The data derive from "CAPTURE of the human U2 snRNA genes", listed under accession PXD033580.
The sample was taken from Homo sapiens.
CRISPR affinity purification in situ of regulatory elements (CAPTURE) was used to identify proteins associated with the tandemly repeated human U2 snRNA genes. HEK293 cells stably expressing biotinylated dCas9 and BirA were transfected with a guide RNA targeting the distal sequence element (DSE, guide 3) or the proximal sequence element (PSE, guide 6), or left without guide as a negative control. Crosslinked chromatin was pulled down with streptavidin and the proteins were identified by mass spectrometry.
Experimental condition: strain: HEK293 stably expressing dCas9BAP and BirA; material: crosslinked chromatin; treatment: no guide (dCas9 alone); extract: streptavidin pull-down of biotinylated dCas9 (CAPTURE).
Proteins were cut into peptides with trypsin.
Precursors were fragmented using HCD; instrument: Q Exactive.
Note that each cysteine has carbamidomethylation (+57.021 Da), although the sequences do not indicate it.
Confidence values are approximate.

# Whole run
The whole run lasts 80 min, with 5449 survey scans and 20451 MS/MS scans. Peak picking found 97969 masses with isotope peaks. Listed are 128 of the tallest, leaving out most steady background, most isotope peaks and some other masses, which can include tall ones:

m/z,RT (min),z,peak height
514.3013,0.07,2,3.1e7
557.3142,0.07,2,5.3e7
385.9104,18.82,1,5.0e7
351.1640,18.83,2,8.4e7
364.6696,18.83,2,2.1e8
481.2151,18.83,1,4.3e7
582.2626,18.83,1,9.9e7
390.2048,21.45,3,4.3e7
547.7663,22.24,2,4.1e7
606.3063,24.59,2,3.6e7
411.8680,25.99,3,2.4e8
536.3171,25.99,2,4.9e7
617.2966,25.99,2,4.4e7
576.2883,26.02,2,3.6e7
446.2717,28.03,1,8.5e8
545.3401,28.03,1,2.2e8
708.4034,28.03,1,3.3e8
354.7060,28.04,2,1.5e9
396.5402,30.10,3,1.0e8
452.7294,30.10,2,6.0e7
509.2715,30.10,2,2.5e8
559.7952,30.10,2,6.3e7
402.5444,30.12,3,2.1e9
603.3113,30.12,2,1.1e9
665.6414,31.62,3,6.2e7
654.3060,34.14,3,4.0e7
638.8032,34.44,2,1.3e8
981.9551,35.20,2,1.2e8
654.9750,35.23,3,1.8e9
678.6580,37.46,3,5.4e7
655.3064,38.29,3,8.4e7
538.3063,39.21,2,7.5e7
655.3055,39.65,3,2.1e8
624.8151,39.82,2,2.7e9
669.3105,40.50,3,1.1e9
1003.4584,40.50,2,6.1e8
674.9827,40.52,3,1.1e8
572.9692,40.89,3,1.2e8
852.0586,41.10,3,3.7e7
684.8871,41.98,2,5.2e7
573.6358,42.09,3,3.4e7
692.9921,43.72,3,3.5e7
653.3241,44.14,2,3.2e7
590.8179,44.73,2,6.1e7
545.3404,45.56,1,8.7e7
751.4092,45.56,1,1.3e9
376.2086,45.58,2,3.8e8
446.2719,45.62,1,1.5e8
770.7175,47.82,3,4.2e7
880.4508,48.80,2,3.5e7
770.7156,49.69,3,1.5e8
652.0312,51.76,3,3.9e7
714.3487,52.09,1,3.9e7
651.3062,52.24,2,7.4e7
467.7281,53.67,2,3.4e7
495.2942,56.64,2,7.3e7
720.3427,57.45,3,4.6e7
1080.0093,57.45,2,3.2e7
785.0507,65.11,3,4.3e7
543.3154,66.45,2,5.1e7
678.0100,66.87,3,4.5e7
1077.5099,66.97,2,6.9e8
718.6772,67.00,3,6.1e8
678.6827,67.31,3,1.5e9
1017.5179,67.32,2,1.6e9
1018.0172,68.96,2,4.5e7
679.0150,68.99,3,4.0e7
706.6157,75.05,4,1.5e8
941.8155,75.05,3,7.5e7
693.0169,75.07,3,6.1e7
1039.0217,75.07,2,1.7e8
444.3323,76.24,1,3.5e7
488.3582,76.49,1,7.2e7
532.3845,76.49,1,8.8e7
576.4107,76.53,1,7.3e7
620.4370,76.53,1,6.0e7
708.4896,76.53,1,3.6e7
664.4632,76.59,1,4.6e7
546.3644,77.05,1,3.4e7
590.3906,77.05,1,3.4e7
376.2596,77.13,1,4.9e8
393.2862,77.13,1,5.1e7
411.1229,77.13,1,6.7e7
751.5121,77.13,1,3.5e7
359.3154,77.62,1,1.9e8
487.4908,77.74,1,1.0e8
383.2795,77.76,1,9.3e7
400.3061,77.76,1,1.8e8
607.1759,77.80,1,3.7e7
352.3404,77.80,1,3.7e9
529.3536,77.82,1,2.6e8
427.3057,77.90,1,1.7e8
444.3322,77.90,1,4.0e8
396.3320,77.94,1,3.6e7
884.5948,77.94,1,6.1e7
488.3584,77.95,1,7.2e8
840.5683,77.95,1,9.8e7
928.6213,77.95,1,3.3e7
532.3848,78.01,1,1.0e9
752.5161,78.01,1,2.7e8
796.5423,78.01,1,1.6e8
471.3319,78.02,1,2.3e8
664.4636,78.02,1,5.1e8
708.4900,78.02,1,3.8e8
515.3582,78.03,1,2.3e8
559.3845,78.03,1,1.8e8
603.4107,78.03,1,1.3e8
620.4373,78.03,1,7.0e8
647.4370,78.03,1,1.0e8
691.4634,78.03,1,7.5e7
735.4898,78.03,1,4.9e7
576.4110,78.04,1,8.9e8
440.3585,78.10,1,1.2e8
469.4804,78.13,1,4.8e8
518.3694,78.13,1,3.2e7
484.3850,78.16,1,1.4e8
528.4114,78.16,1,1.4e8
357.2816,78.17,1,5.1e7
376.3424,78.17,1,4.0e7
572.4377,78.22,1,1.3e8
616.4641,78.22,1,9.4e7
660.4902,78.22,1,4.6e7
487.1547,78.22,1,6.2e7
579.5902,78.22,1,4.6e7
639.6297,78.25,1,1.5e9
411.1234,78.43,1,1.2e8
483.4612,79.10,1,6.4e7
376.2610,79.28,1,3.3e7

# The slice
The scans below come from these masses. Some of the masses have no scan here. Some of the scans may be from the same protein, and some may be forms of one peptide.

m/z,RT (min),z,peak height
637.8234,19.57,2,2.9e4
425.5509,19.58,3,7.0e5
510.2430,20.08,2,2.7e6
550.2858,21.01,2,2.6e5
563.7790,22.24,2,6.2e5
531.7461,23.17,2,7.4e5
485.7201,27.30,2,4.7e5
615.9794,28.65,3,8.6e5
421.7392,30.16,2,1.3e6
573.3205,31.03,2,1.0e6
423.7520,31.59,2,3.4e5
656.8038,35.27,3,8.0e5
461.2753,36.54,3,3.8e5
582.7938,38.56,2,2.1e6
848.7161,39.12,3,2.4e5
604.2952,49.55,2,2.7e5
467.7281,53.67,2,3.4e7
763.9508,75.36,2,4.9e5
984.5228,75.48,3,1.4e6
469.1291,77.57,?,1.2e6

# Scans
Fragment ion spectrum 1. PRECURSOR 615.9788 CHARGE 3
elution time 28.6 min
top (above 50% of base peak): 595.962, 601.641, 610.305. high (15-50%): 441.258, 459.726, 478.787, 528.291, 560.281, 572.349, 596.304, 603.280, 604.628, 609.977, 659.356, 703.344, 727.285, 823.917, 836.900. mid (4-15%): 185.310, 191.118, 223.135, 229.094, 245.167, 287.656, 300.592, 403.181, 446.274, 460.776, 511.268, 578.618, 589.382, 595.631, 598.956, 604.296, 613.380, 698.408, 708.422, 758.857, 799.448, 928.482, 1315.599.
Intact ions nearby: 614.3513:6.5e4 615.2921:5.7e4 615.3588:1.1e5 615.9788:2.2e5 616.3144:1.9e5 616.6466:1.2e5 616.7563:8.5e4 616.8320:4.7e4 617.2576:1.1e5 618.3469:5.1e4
Best match: [Carbamyl]-RLQSIGTENTEENRR (0.85)
Source protein: Fructose-bisphosphate aldolase A (ALDOA, P04075)
Assigned peaks: y3(2+) +NRR at 223.135; y4(2+) +E at 287.656; y5 +E at 703.344; y7(2+) +NT at 459.726; y10(2+) +GTE at 603.280; y14(2+) at 823.917; b3 +[Carbamyl]-RLQ at 441.258; b4 +S at 528.291; b6 +IG at 698.408; b7 +T at 799.448; b8 +E at 928.482; y13-NH3(2+) at 758.857; b4-NH3 at 511.268; precursor-H2O(3+) at 609.977; precursor-NH3(3+) at 610.305

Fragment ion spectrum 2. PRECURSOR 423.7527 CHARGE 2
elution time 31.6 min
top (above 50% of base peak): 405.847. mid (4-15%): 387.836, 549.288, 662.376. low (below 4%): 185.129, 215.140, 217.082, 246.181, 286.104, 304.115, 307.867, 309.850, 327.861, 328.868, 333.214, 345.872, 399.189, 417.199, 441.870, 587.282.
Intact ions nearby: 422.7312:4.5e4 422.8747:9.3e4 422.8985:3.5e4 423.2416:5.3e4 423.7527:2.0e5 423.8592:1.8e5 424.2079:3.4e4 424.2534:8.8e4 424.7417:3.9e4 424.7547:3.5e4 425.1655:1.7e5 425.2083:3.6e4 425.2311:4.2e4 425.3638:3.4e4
Best match: AIITDSVK (0.90)
Source protein: Importin-9 (IPO9, Q96P70)
Assigned peaks: y2 +VK at 246.181; y3 +S at 333.214; y5 +TD at 549.288; y6 +I at 662.376; b2 +AI at 185.129

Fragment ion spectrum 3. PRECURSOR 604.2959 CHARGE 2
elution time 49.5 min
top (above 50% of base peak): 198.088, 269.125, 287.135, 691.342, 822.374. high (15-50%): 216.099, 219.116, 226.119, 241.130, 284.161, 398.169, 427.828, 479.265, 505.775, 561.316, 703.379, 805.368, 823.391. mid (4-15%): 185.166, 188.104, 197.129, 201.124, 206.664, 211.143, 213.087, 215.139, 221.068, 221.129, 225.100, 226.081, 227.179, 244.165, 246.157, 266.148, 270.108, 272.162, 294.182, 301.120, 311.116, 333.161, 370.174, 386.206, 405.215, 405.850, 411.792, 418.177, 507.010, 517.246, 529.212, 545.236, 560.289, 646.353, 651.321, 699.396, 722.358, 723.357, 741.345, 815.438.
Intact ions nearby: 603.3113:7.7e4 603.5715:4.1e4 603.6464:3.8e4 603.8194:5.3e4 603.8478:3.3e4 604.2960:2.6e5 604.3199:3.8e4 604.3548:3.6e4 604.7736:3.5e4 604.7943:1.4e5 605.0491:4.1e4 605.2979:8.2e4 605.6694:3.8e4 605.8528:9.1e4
Best match: [Carbamyl]-ATAVMPDGQFK (0.90)
Source protein: Peroxiredoxin-1 (PRDX1, Q06830)
Assigned peaks: y2 +FK at 294.182; y4 +GQ at 479.265; y6 +PD at 691.342; y7 +M at 822.374; b2 +[Carbamyl]-AT at 216.099; b3 +A at 287.135; b4 +V at 386.206; b5 +M at 517.246; y3-NH3 at 405.215; b2-H2O at 198.088; b3-H2O at 269.125; a2 at 188.104; PD internal at 213.087; PDG internal at 270.108; TAV internal at 272.162; PDGQ internal at 398.169; PDGQF internal at 545.236

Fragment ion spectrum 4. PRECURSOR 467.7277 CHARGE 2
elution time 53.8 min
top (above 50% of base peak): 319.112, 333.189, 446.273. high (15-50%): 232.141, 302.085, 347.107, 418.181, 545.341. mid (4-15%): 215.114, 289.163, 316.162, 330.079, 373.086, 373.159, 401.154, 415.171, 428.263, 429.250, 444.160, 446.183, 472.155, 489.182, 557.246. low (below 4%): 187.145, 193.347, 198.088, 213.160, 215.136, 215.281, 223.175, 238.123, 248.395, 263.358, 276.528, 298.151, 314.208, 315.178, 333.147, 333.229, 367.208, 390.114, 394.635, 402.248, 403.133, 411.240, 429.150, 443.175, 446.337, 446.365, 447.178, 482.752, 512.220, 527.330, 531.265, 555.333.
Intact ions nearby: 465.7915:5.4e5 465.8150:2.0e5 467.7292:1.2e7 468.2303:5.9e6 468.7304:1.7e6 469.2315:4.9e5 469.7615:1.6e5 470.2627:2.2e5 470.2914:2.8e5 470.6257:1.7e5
Best match: no reliable match

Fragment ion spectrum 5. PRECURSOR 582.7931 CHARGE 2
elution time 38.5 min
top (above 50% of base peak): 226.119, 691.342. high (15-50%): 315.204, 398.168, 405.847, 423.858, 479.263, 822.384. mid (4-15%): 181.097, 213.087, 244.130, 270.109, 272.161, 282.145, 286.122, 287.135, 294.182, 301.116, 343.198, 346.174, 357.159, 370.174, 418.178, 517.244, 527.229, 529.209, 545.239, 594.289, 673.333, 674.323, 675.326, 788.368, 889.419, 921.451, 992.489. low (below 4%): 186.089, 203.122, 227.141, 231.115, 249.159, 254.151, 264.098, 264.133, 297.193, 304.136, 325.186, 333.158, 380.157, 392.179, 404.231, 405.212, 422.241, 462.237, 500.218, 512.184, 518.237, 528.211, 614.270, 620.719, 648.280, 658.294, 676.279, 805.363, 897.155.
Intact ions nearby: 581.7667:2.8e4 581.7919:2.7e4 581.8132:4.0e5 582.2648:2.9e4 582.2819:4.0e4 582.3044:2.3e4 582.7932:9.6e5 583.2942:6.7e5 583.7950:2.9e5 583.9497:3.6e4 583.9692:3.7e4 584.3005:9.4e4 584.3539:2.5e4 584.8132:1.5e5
Against scan 3, this peptide measures about 43.01 Da lighter. Recurring here: that scan's y2, y4, y6 and y7. Moved by the same mass: scan 3's b3 to 244.130, b4 to 343.198.
Best match: ATAVMPDGQFK (0.99)
Source protein: Peroxiredoxin-1 (PRDX1, Q06830)
Assigned peaks: y2 +FK at 294.182; y3 +Q at 422.241; y4 +G at 479.263; y5 +D at 594.289; y6 +P at 691.342; y6(2+) at 346.174; y7 +M at 822.384; y8 +V at 921.451; y9 +A at 992.489; b3 +ATA at 244.130; b4 +V at 343.198; y3-H2O at 404.231; y3-NH3 at 405.212; y4-NH3 at 462.237; y6-H2O at 673.333; y7-NH3 at 805.363; b3-H2O at 226.119; b4-H2O at 325.186; a4 at 315.204; GQ internal at 186.089; VM-CO internal at 203.122; PD internal at 213.087; VM internal at 231.115; TAV-H2O internal at 254.151; PDG internal at 270.109; TAV internal at 272.161; DGQ internal at 301.116; GQF internal at 333.158; PDGQ internal at 398.168; PDGQF internal at 545.239

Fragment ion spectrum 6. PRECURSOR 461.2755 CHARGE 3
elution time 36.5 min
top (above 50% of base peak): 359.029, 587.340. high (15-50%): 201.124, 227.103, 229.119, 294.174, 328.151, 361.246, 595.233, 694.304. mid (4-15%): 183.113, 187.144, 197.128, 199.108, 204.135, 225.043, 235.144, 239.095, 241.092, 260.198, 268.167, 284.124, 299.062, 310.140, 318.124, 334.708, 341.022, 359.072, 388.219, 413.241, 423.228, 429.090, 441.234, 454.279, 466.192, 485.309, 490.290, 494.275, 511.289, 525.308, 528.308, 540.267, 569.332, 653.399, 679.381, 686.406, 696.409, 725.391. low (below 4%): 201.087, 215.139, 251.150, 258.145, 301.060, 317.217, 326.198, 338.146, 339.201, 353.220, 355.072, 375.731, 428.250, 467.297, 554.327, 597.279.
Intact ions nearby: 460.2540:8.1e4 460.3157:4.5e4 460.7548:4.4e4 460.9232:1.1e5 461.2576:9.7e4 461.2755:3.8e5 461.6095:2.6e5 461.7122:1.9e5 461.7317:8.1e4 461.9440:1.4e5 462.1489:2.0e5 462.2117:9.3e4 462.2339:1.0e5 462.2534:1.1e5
Best match: no reliable match

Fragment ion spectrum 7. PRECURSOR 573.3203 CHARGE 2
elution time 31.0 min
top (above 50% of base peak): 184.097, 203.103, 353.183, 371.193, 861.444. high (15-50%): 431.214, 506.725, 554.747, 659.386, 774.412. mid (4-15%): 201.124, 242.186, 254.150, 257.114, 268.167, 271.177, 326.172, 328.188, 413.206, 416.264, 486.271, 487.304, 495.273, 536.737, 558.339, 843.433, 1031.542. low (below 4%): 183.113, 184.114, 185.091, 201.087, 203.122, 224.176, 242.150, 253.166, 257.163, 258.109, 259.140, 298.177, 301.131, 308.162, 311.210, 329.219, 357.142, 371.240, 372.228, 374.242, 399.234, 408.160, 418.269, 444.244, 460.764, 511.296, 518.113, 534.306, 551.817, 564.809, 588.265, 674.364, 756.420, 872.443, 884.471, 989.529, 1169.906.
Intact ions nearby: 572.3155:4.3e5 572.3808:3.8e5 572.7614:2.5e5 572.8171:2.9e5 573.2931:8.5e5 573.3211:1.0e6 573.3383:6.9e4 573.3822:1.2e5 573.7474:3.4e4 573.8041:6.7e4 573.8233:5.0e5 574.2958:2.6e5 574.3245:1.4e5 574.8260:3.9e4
Best match: [Carbamyl]-LKSDTAAAAVR (0.70)
Source protein: Ubiquitin-like modifier-activating enzyme 1 (UBA1, P22314), if the peptide is right
Assigned peaks: y4 at 416.264; y5 +A at 487.304; y6 +A at 558.339; y7 +T at 659.386; y8 +D at 774.412; y9 +S at 861.444; y10 +K at 989.529; y10(2+) at 495.273; b3 +[Carbamyl]-LKS at 372.228; b9 at 872.443; b10(2+) +V at 486.271; y2-NH3 at 257.163; y4-NH3 at 399.234; y9-H2O at 843.433; b2-NH3 at 268.167; precursor-NH3(2+) at 564.809; AAV internal at 242.150

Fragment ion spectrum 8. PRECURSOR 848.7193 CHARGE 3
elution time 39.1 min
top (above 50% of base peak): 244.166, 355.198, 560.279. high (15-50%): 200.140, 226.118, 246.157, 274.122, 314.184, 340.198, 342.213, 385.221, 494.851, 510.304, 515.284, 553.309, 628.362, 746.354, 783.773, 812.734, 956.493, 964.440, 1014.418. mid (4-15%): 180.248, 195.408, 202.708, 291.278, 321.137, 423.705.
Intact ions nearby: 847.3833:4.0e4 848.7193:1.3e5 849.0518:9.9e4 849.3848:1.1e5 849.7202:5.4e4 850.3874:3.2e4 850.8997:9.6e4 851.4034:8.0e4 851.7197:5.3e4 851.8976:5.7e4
Best match: [Carbamyl]-KAAAPAPEEEM[Oxidation]DECEQALAAEPK (0.35)
Source protein: Elongation factor 1-gamma (EEF1G, P26641), if the peptide is right
Assigned peaks: y2 +PK at 244.166; y5 +AAE at 515.284; y6 +L at 628.362; y9 +EQA at 956.493; b3 +[Carbamyl]-KAA at 314.184; b4 +A at 385.221; b6 +PA at 553.309; y3-H2O at 355.198; b2-NH3 at 226.118

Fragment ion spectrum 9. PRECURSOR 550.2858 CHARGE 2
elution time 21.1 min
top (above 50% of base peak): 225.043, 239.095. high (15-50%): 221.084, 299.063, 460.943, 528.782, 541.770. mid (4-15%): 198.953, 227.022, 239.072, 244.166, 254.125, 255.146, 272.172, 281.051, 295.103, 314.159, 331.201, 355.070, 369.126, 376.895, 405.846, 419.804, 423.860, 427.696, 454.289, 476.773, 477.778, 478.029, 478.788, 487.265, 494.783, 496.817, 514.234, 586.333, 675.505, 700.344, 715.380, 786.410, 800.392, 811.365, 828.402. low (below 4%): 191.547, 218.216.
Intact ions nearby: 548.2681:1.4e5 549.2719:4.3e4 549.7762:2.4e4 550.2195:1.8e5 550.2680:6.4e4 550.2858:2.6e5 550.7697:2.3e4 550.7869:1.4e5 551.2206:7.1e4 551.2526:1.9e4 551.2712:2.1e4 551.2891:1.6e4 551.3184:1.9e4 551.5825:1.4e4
Best match: [Carbamyl]-NRAEVSQPR (0.75)
Source protein: Ubiquitin-like modifier-activating enzyme 1 (UBA1, P22314), if the peptide is right
Assigned peaks: y2 +PR at 272.172; y4 +SQ at 487.265; y5 +V at 586.333; y6 +E at 715.380; y7 +A at 786.410; b2 +[Carbamyl]-NR at 314.159; b4 +AE at 514.234; b6 +VS at 700.344; b7 +Q at 828.402; y2-NH3 at 255.146; b7-NH3 at 811.365; precursor-NH3(2+) at 541.770

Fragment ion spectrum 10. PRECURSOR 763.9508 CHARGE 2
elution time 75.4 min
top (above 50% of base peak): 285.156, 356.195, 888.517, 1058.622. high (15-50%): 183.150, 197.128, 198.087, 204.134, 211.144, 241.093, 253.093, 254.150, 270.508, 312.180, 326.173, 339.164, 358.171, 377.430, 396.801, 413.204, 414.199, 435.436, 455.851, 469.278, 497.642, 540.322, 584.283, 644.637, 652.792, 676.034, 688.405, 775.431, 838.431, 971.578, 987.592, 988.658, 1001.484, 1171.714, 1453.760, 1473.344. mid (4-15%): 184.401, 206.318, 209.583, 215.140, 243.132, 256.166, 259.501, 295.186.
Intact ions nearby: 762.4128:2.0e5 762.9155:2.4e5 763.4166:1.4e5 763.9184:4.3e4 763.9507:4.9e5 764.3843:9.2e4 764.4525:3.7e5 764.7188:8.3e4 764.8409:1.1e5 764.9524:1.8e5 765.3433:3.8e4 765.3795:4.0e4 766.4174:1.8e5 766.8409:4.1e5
Best match: [Carbamyl]-QIALAVLSTELAVR (0.90)
Source protein: Multifunctional protein CAD (CAD, P27708)
Assigned peaks: y6 at 688.405; y7 +S at 775.431; y8 +L at 888.517; y9 +V at 987.592; y10 +A at 1058.622; y11 +L at 1171.714; b2 +[Carbamyl]-QI at 285.156; b3 +A at 356.195; b4 +L at 469.278; b5 +A at 540.322; b3-NH3 at 339.164; ALA internal at 256.166

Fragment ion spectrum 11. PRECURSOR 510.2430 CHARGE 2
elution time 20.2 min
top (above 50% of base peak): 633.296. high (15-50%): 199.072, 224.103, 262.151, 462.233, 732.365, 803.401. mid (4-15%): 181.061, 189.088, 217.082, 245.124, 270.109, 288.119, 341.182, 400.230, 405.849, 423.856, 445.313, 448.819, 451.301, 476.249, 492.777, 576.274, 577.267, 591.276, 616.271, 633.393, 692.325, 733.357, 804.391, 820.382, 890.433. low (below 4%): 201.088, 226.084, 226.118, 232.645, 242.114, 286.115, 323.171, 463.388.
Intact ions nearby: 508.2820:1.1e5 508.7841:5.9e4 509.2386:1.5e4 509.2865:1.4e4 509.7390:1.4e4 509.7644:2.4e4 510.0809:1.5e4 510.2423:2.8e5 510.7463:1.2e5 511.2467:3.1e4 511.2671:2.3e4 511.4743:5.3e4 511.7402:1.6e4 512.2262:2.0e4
Best match: ESARQDEGK (0.70)
Source protein: Neuromodulin (GAP43, P17677), if the peptide is right
Assigned peaks: y6 at 732.365; y7 +A at 803.401; y8 +S at 890.433; b2 +ES at 217.082; b3 +A at 288.119; b2-H2O at 199.072; b3-H2O at 270.109; a2 at 189.088

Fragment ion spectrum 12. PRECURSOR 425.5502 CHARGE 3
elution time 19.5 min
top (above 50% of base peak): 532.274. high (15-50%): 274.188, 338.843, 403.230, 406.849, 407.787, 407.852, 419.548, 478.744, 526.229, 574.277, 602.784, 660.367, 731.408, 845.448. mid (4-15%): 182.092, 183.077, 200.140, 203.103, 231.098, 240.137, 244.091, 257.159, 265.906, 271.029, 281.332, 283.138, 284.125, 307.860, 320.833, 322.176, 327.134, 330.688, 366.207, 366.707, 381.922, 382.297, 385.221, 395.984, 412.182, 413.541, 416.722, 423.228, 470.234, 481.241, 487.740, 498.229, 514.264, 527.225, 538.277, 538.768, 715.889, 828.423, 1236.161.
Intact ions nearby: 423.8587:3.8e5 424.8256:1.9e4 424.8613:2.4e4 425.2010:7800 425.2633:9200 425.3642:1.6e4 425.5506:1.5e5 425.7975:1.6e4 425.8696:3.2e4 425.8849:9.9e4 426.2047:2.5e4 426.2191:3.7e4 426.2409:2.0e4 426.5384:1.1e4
Best match: QATENAKEEVR (0.99)
Source protein: Elongation factor 1-gamma (EEF1G, P26641)
Assigned peaks: y2 +VR at 274.188; y3 +E at 403.230; y4 +E at 532.274; y5 +K at 660.367; y5(2+) at 330.688; y6 +A at 731.408; y6(2+) at 366.207; y7 +N at 845.448; y7(2+) at 423.228; y9(2+) +TE at 538.277; y2-NH3 at 257.159; y3-H2O at 385.221; y4-H2O at 514.264; y5-NH3(2+) at 322.176; y7-NH3 at 828.423; y8-H2O(2+) at 478.744; b2-H2O at 182.092; b2-NH3 at 183.077; b3-H2O at 283.138; b3-NH3 at 284.125; b4-H2O at 412.182; b5-H2O at 526.229; precursor-H2O(3+) at 419.548; AK internal at 200.140; TE-CO internal at 203.103; TE internal at 231.098; EN internal at 244.091

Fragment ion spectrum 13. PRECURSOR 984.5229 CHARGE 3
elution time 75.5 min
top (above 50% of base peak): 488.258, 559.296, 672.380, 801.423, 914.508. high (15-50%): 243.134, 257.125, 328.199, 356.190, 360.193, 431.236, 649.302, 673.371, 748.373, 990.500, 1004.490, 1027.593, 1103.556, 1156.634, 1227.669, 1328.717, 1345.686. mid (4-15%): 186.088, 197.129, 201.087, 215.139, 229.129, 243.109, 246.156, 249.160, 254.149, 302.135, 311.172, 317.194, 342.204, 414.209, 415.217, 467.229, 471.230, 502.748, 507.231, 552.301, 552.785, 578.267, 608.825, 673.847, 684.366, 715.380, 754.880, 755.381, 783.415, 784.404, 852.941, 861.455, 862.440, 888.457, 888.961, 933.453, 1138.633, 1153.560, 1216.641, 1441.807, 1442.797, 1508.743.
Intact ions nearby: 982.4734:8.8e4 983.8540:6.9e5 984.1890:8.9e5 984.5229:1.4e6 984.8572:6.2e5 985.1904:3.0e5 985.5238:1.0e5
Best match: PVYM[Oxidation]AAVLEYLTAEILELAGNAARDNK (0.75)
Source protein: Core histone macro-H2A.1 (MACROH2A1, O75367) (or a close relative), if the peptide is right
Assigned peaks: b2 +PV at 197.129; b3 +Y at 360.193; b4 +M[Oxidation] at 507.231; b5 +A at 578.267; b6 +A at 649.302; b7 +V at 748.373; b8 +L at 861.455; b9 +E at 990.500; b10 +Y at 1153.560; y8-H2O(2+) at 414.209; y13-NH3(2+) at 684.366; y15-NH3(2+) at 784.404

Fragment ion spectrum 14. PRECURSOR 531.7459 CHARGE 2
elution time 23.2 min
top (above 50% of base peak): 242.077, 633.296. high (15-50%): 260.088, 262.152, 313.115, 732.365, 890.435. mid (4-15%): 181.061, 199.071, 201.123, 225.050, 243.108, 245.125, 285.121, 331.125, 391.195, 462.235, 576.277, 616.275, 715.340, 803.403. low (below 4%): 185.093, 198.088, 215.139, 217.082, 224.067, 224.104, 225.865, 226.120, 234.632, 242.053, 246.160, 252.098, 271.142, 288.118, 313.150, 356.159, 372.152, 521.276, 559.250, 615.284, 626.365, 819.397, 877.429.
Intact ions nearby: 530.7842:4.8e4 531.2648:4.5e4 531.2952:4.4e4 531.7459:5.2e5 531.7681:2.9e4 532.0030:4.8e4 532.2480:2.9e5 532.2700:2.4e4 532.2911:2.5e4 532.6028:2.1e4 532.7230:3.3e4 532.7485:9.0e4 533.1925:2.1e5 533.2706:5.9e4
Best match: [Carbamyl]-ESAQRDEGK (0.50); else [Carbamyl]-ESARQDEGK (0.25)
The order of two neighbouring residues is in doubt.
Assigned peaks (first sequence): y6 at 732.365; y7 +A at 803.403; y8 +S at 890.435; b2 +[Carbamyl]-ES at 260.088; b3 +A at 331.125; b5 +QR at 615.284; y6-NH3 at 715.340; b2-H2O at 242.077; b3-H2O at 313.115

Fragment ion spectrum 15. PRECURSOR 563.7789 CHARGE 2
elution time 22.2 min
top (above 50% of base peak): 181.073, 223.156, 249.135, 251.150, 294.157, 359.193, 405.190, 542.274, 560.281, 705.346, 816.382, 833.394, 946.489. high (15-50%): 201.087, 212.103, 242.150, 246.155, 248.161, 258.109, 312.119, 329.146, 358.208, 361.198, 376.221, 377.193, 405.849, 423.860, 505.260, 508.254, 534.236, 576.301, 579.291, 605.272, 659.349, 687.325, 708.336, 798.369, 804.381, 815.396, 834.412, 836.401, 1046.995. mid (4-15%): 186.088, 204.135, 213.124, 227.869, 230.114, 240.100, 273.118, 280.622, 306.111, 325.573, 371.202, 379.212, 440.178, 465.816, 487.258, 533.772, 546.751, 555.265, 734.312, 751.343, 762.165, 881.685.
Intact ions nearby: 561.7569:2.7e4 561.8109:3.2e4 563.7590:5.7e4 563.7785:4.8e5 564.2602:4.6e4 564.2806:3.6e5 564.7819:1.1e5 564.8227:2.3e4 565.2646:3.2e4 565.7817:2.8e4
Best match: [Carbamyl]-HLQEAEQTK (0.90)
Source protein: Importin-9 (IPO9, Q96P70)
Assigned peaks: y2 +TK at 248.161; y3 +Q at 376.221; y4 +E at 505.260; y5 +A at 576.301; y6 +E at 705.346; y7 +Q at 833.394; y8 +L at 946.489; b1 +[Carbamyl]-H at 181.073; b2 +L at 294.157; b6 at 751.343; y3-H2O at 358.208; y3-NH3 at 359.193; y4-H2O at 487.258; y6-H2O at 687.325; y7-H2O at 815.396; y7-NH3 at 816.382; b3-NH3 at 405.190; b4-NH3 at 534.236; b5-NH3 at 605.272; b6-NH3 at 734.312; precursor-NH3(2+) at 555.265; EA internal at 201.087; QT-H2O internal at 212.103; QT internal at 230.114; QE-H2O internal at 240.100; LQ internal at 242.150; QE internal at 258.109; QEA internal at 329.146

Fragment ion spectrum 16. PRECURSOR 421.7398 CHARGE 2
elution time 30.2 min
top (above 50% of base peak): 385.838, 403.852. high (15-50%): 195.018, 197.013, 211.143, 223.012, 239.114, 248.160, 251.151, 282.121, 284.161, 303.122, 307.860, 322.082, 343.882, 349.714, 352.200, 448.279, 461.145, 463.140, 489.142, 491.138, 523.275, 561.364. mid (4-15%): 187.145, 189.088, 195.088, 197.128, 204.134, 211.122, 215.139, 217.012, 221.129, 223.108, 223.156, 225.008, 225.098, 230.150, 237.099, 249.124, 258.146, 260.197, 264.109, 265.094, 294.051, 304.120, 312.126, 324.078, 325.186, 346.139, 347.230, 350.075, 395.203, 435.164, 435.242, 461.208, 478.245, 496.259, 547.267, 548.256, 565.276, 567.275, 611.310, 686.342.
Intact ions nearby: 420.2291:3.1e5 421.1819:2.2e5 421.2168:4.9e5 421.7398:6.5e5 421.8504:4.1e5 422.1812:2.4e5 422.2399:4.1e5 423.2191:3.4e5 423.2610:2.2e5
Best match: [Carbamyl]-THLTSLK (0.90)
Source protein: Translin (TSN, Q15631)
Assigned peaks: y2 +LK at 260.197; y3 +S at 347.230; y4 +T at 448.279; y5 +L at 561.364; y6(2+) +H at 349.714; b2 +[Carbamyl]-TH at 282.121; b3 +L at 395.203; b4 +T at 496.259; b2-H2O at 264.109; b4-H2O at 478.245; b5-H2O at 565.276

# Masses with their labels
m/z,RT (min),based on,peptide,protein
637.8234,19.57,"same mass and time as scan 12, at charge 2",QATENAKEEVR,EEF1G
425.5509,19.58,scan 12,QATENAKEEVR,EEF1G
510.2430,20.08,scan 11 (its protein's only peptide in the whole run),ESARQDEGK (uncertain),"GAP43, if the peptide is right (rests on one peptide)"
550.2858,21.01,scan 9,[Carbamyl]-NRAEVSQPR (uncertain),"UBA1, if the peptide is right"
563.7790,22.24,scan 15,[Carbamyl]-HLQEAEQTK,IPO9
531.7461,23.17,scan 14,[Carbamyl]-ESAQRDEGK (only a guess),-
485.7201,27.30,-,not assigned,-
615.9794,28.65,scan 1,[Carbamyl]-RLQSIGTENTEENRR,ALDOA
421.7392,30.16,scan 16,[Carbamyl]-THLTSLK,TSN
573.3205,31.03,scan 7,[Carbamyl]-LKSDTAAAAVR (uncertain),"UBA1, if the peptide is right"
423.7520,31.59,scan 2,AIITDSVK,IPO9
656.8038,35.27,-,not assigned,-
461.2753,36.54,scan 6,not assigned,-
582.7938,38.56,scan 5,ATAVMPDGQFK,PRDX1
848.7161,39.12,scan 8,[Carbamyl]-KAAAPAPEEEM[Oxidation]DECEQALAAEPK (only a guess),"EEF1G, if the peptide is right"
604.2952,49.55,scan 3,[Carbamyl]-ATAVMPDGQFK,PRDX1
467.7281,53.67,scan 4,not assigned,-
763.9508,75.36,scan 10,[Carbamyl]-QIALAVLSTELAVR,CAD
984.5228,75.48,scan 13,PVYM[Oxidation]AAVLEYLTAEILELAGNAARDNK (uncertain),"MACROH2A1 (or a close relative), if the peptide is right"
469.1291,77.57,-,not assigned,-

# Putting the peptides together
- Scans 2 and 15: 2 peptides of Importin-9 (IPO9, Q96P70). These scans cover residues 428-436 and 459-466 of its 1041 residues.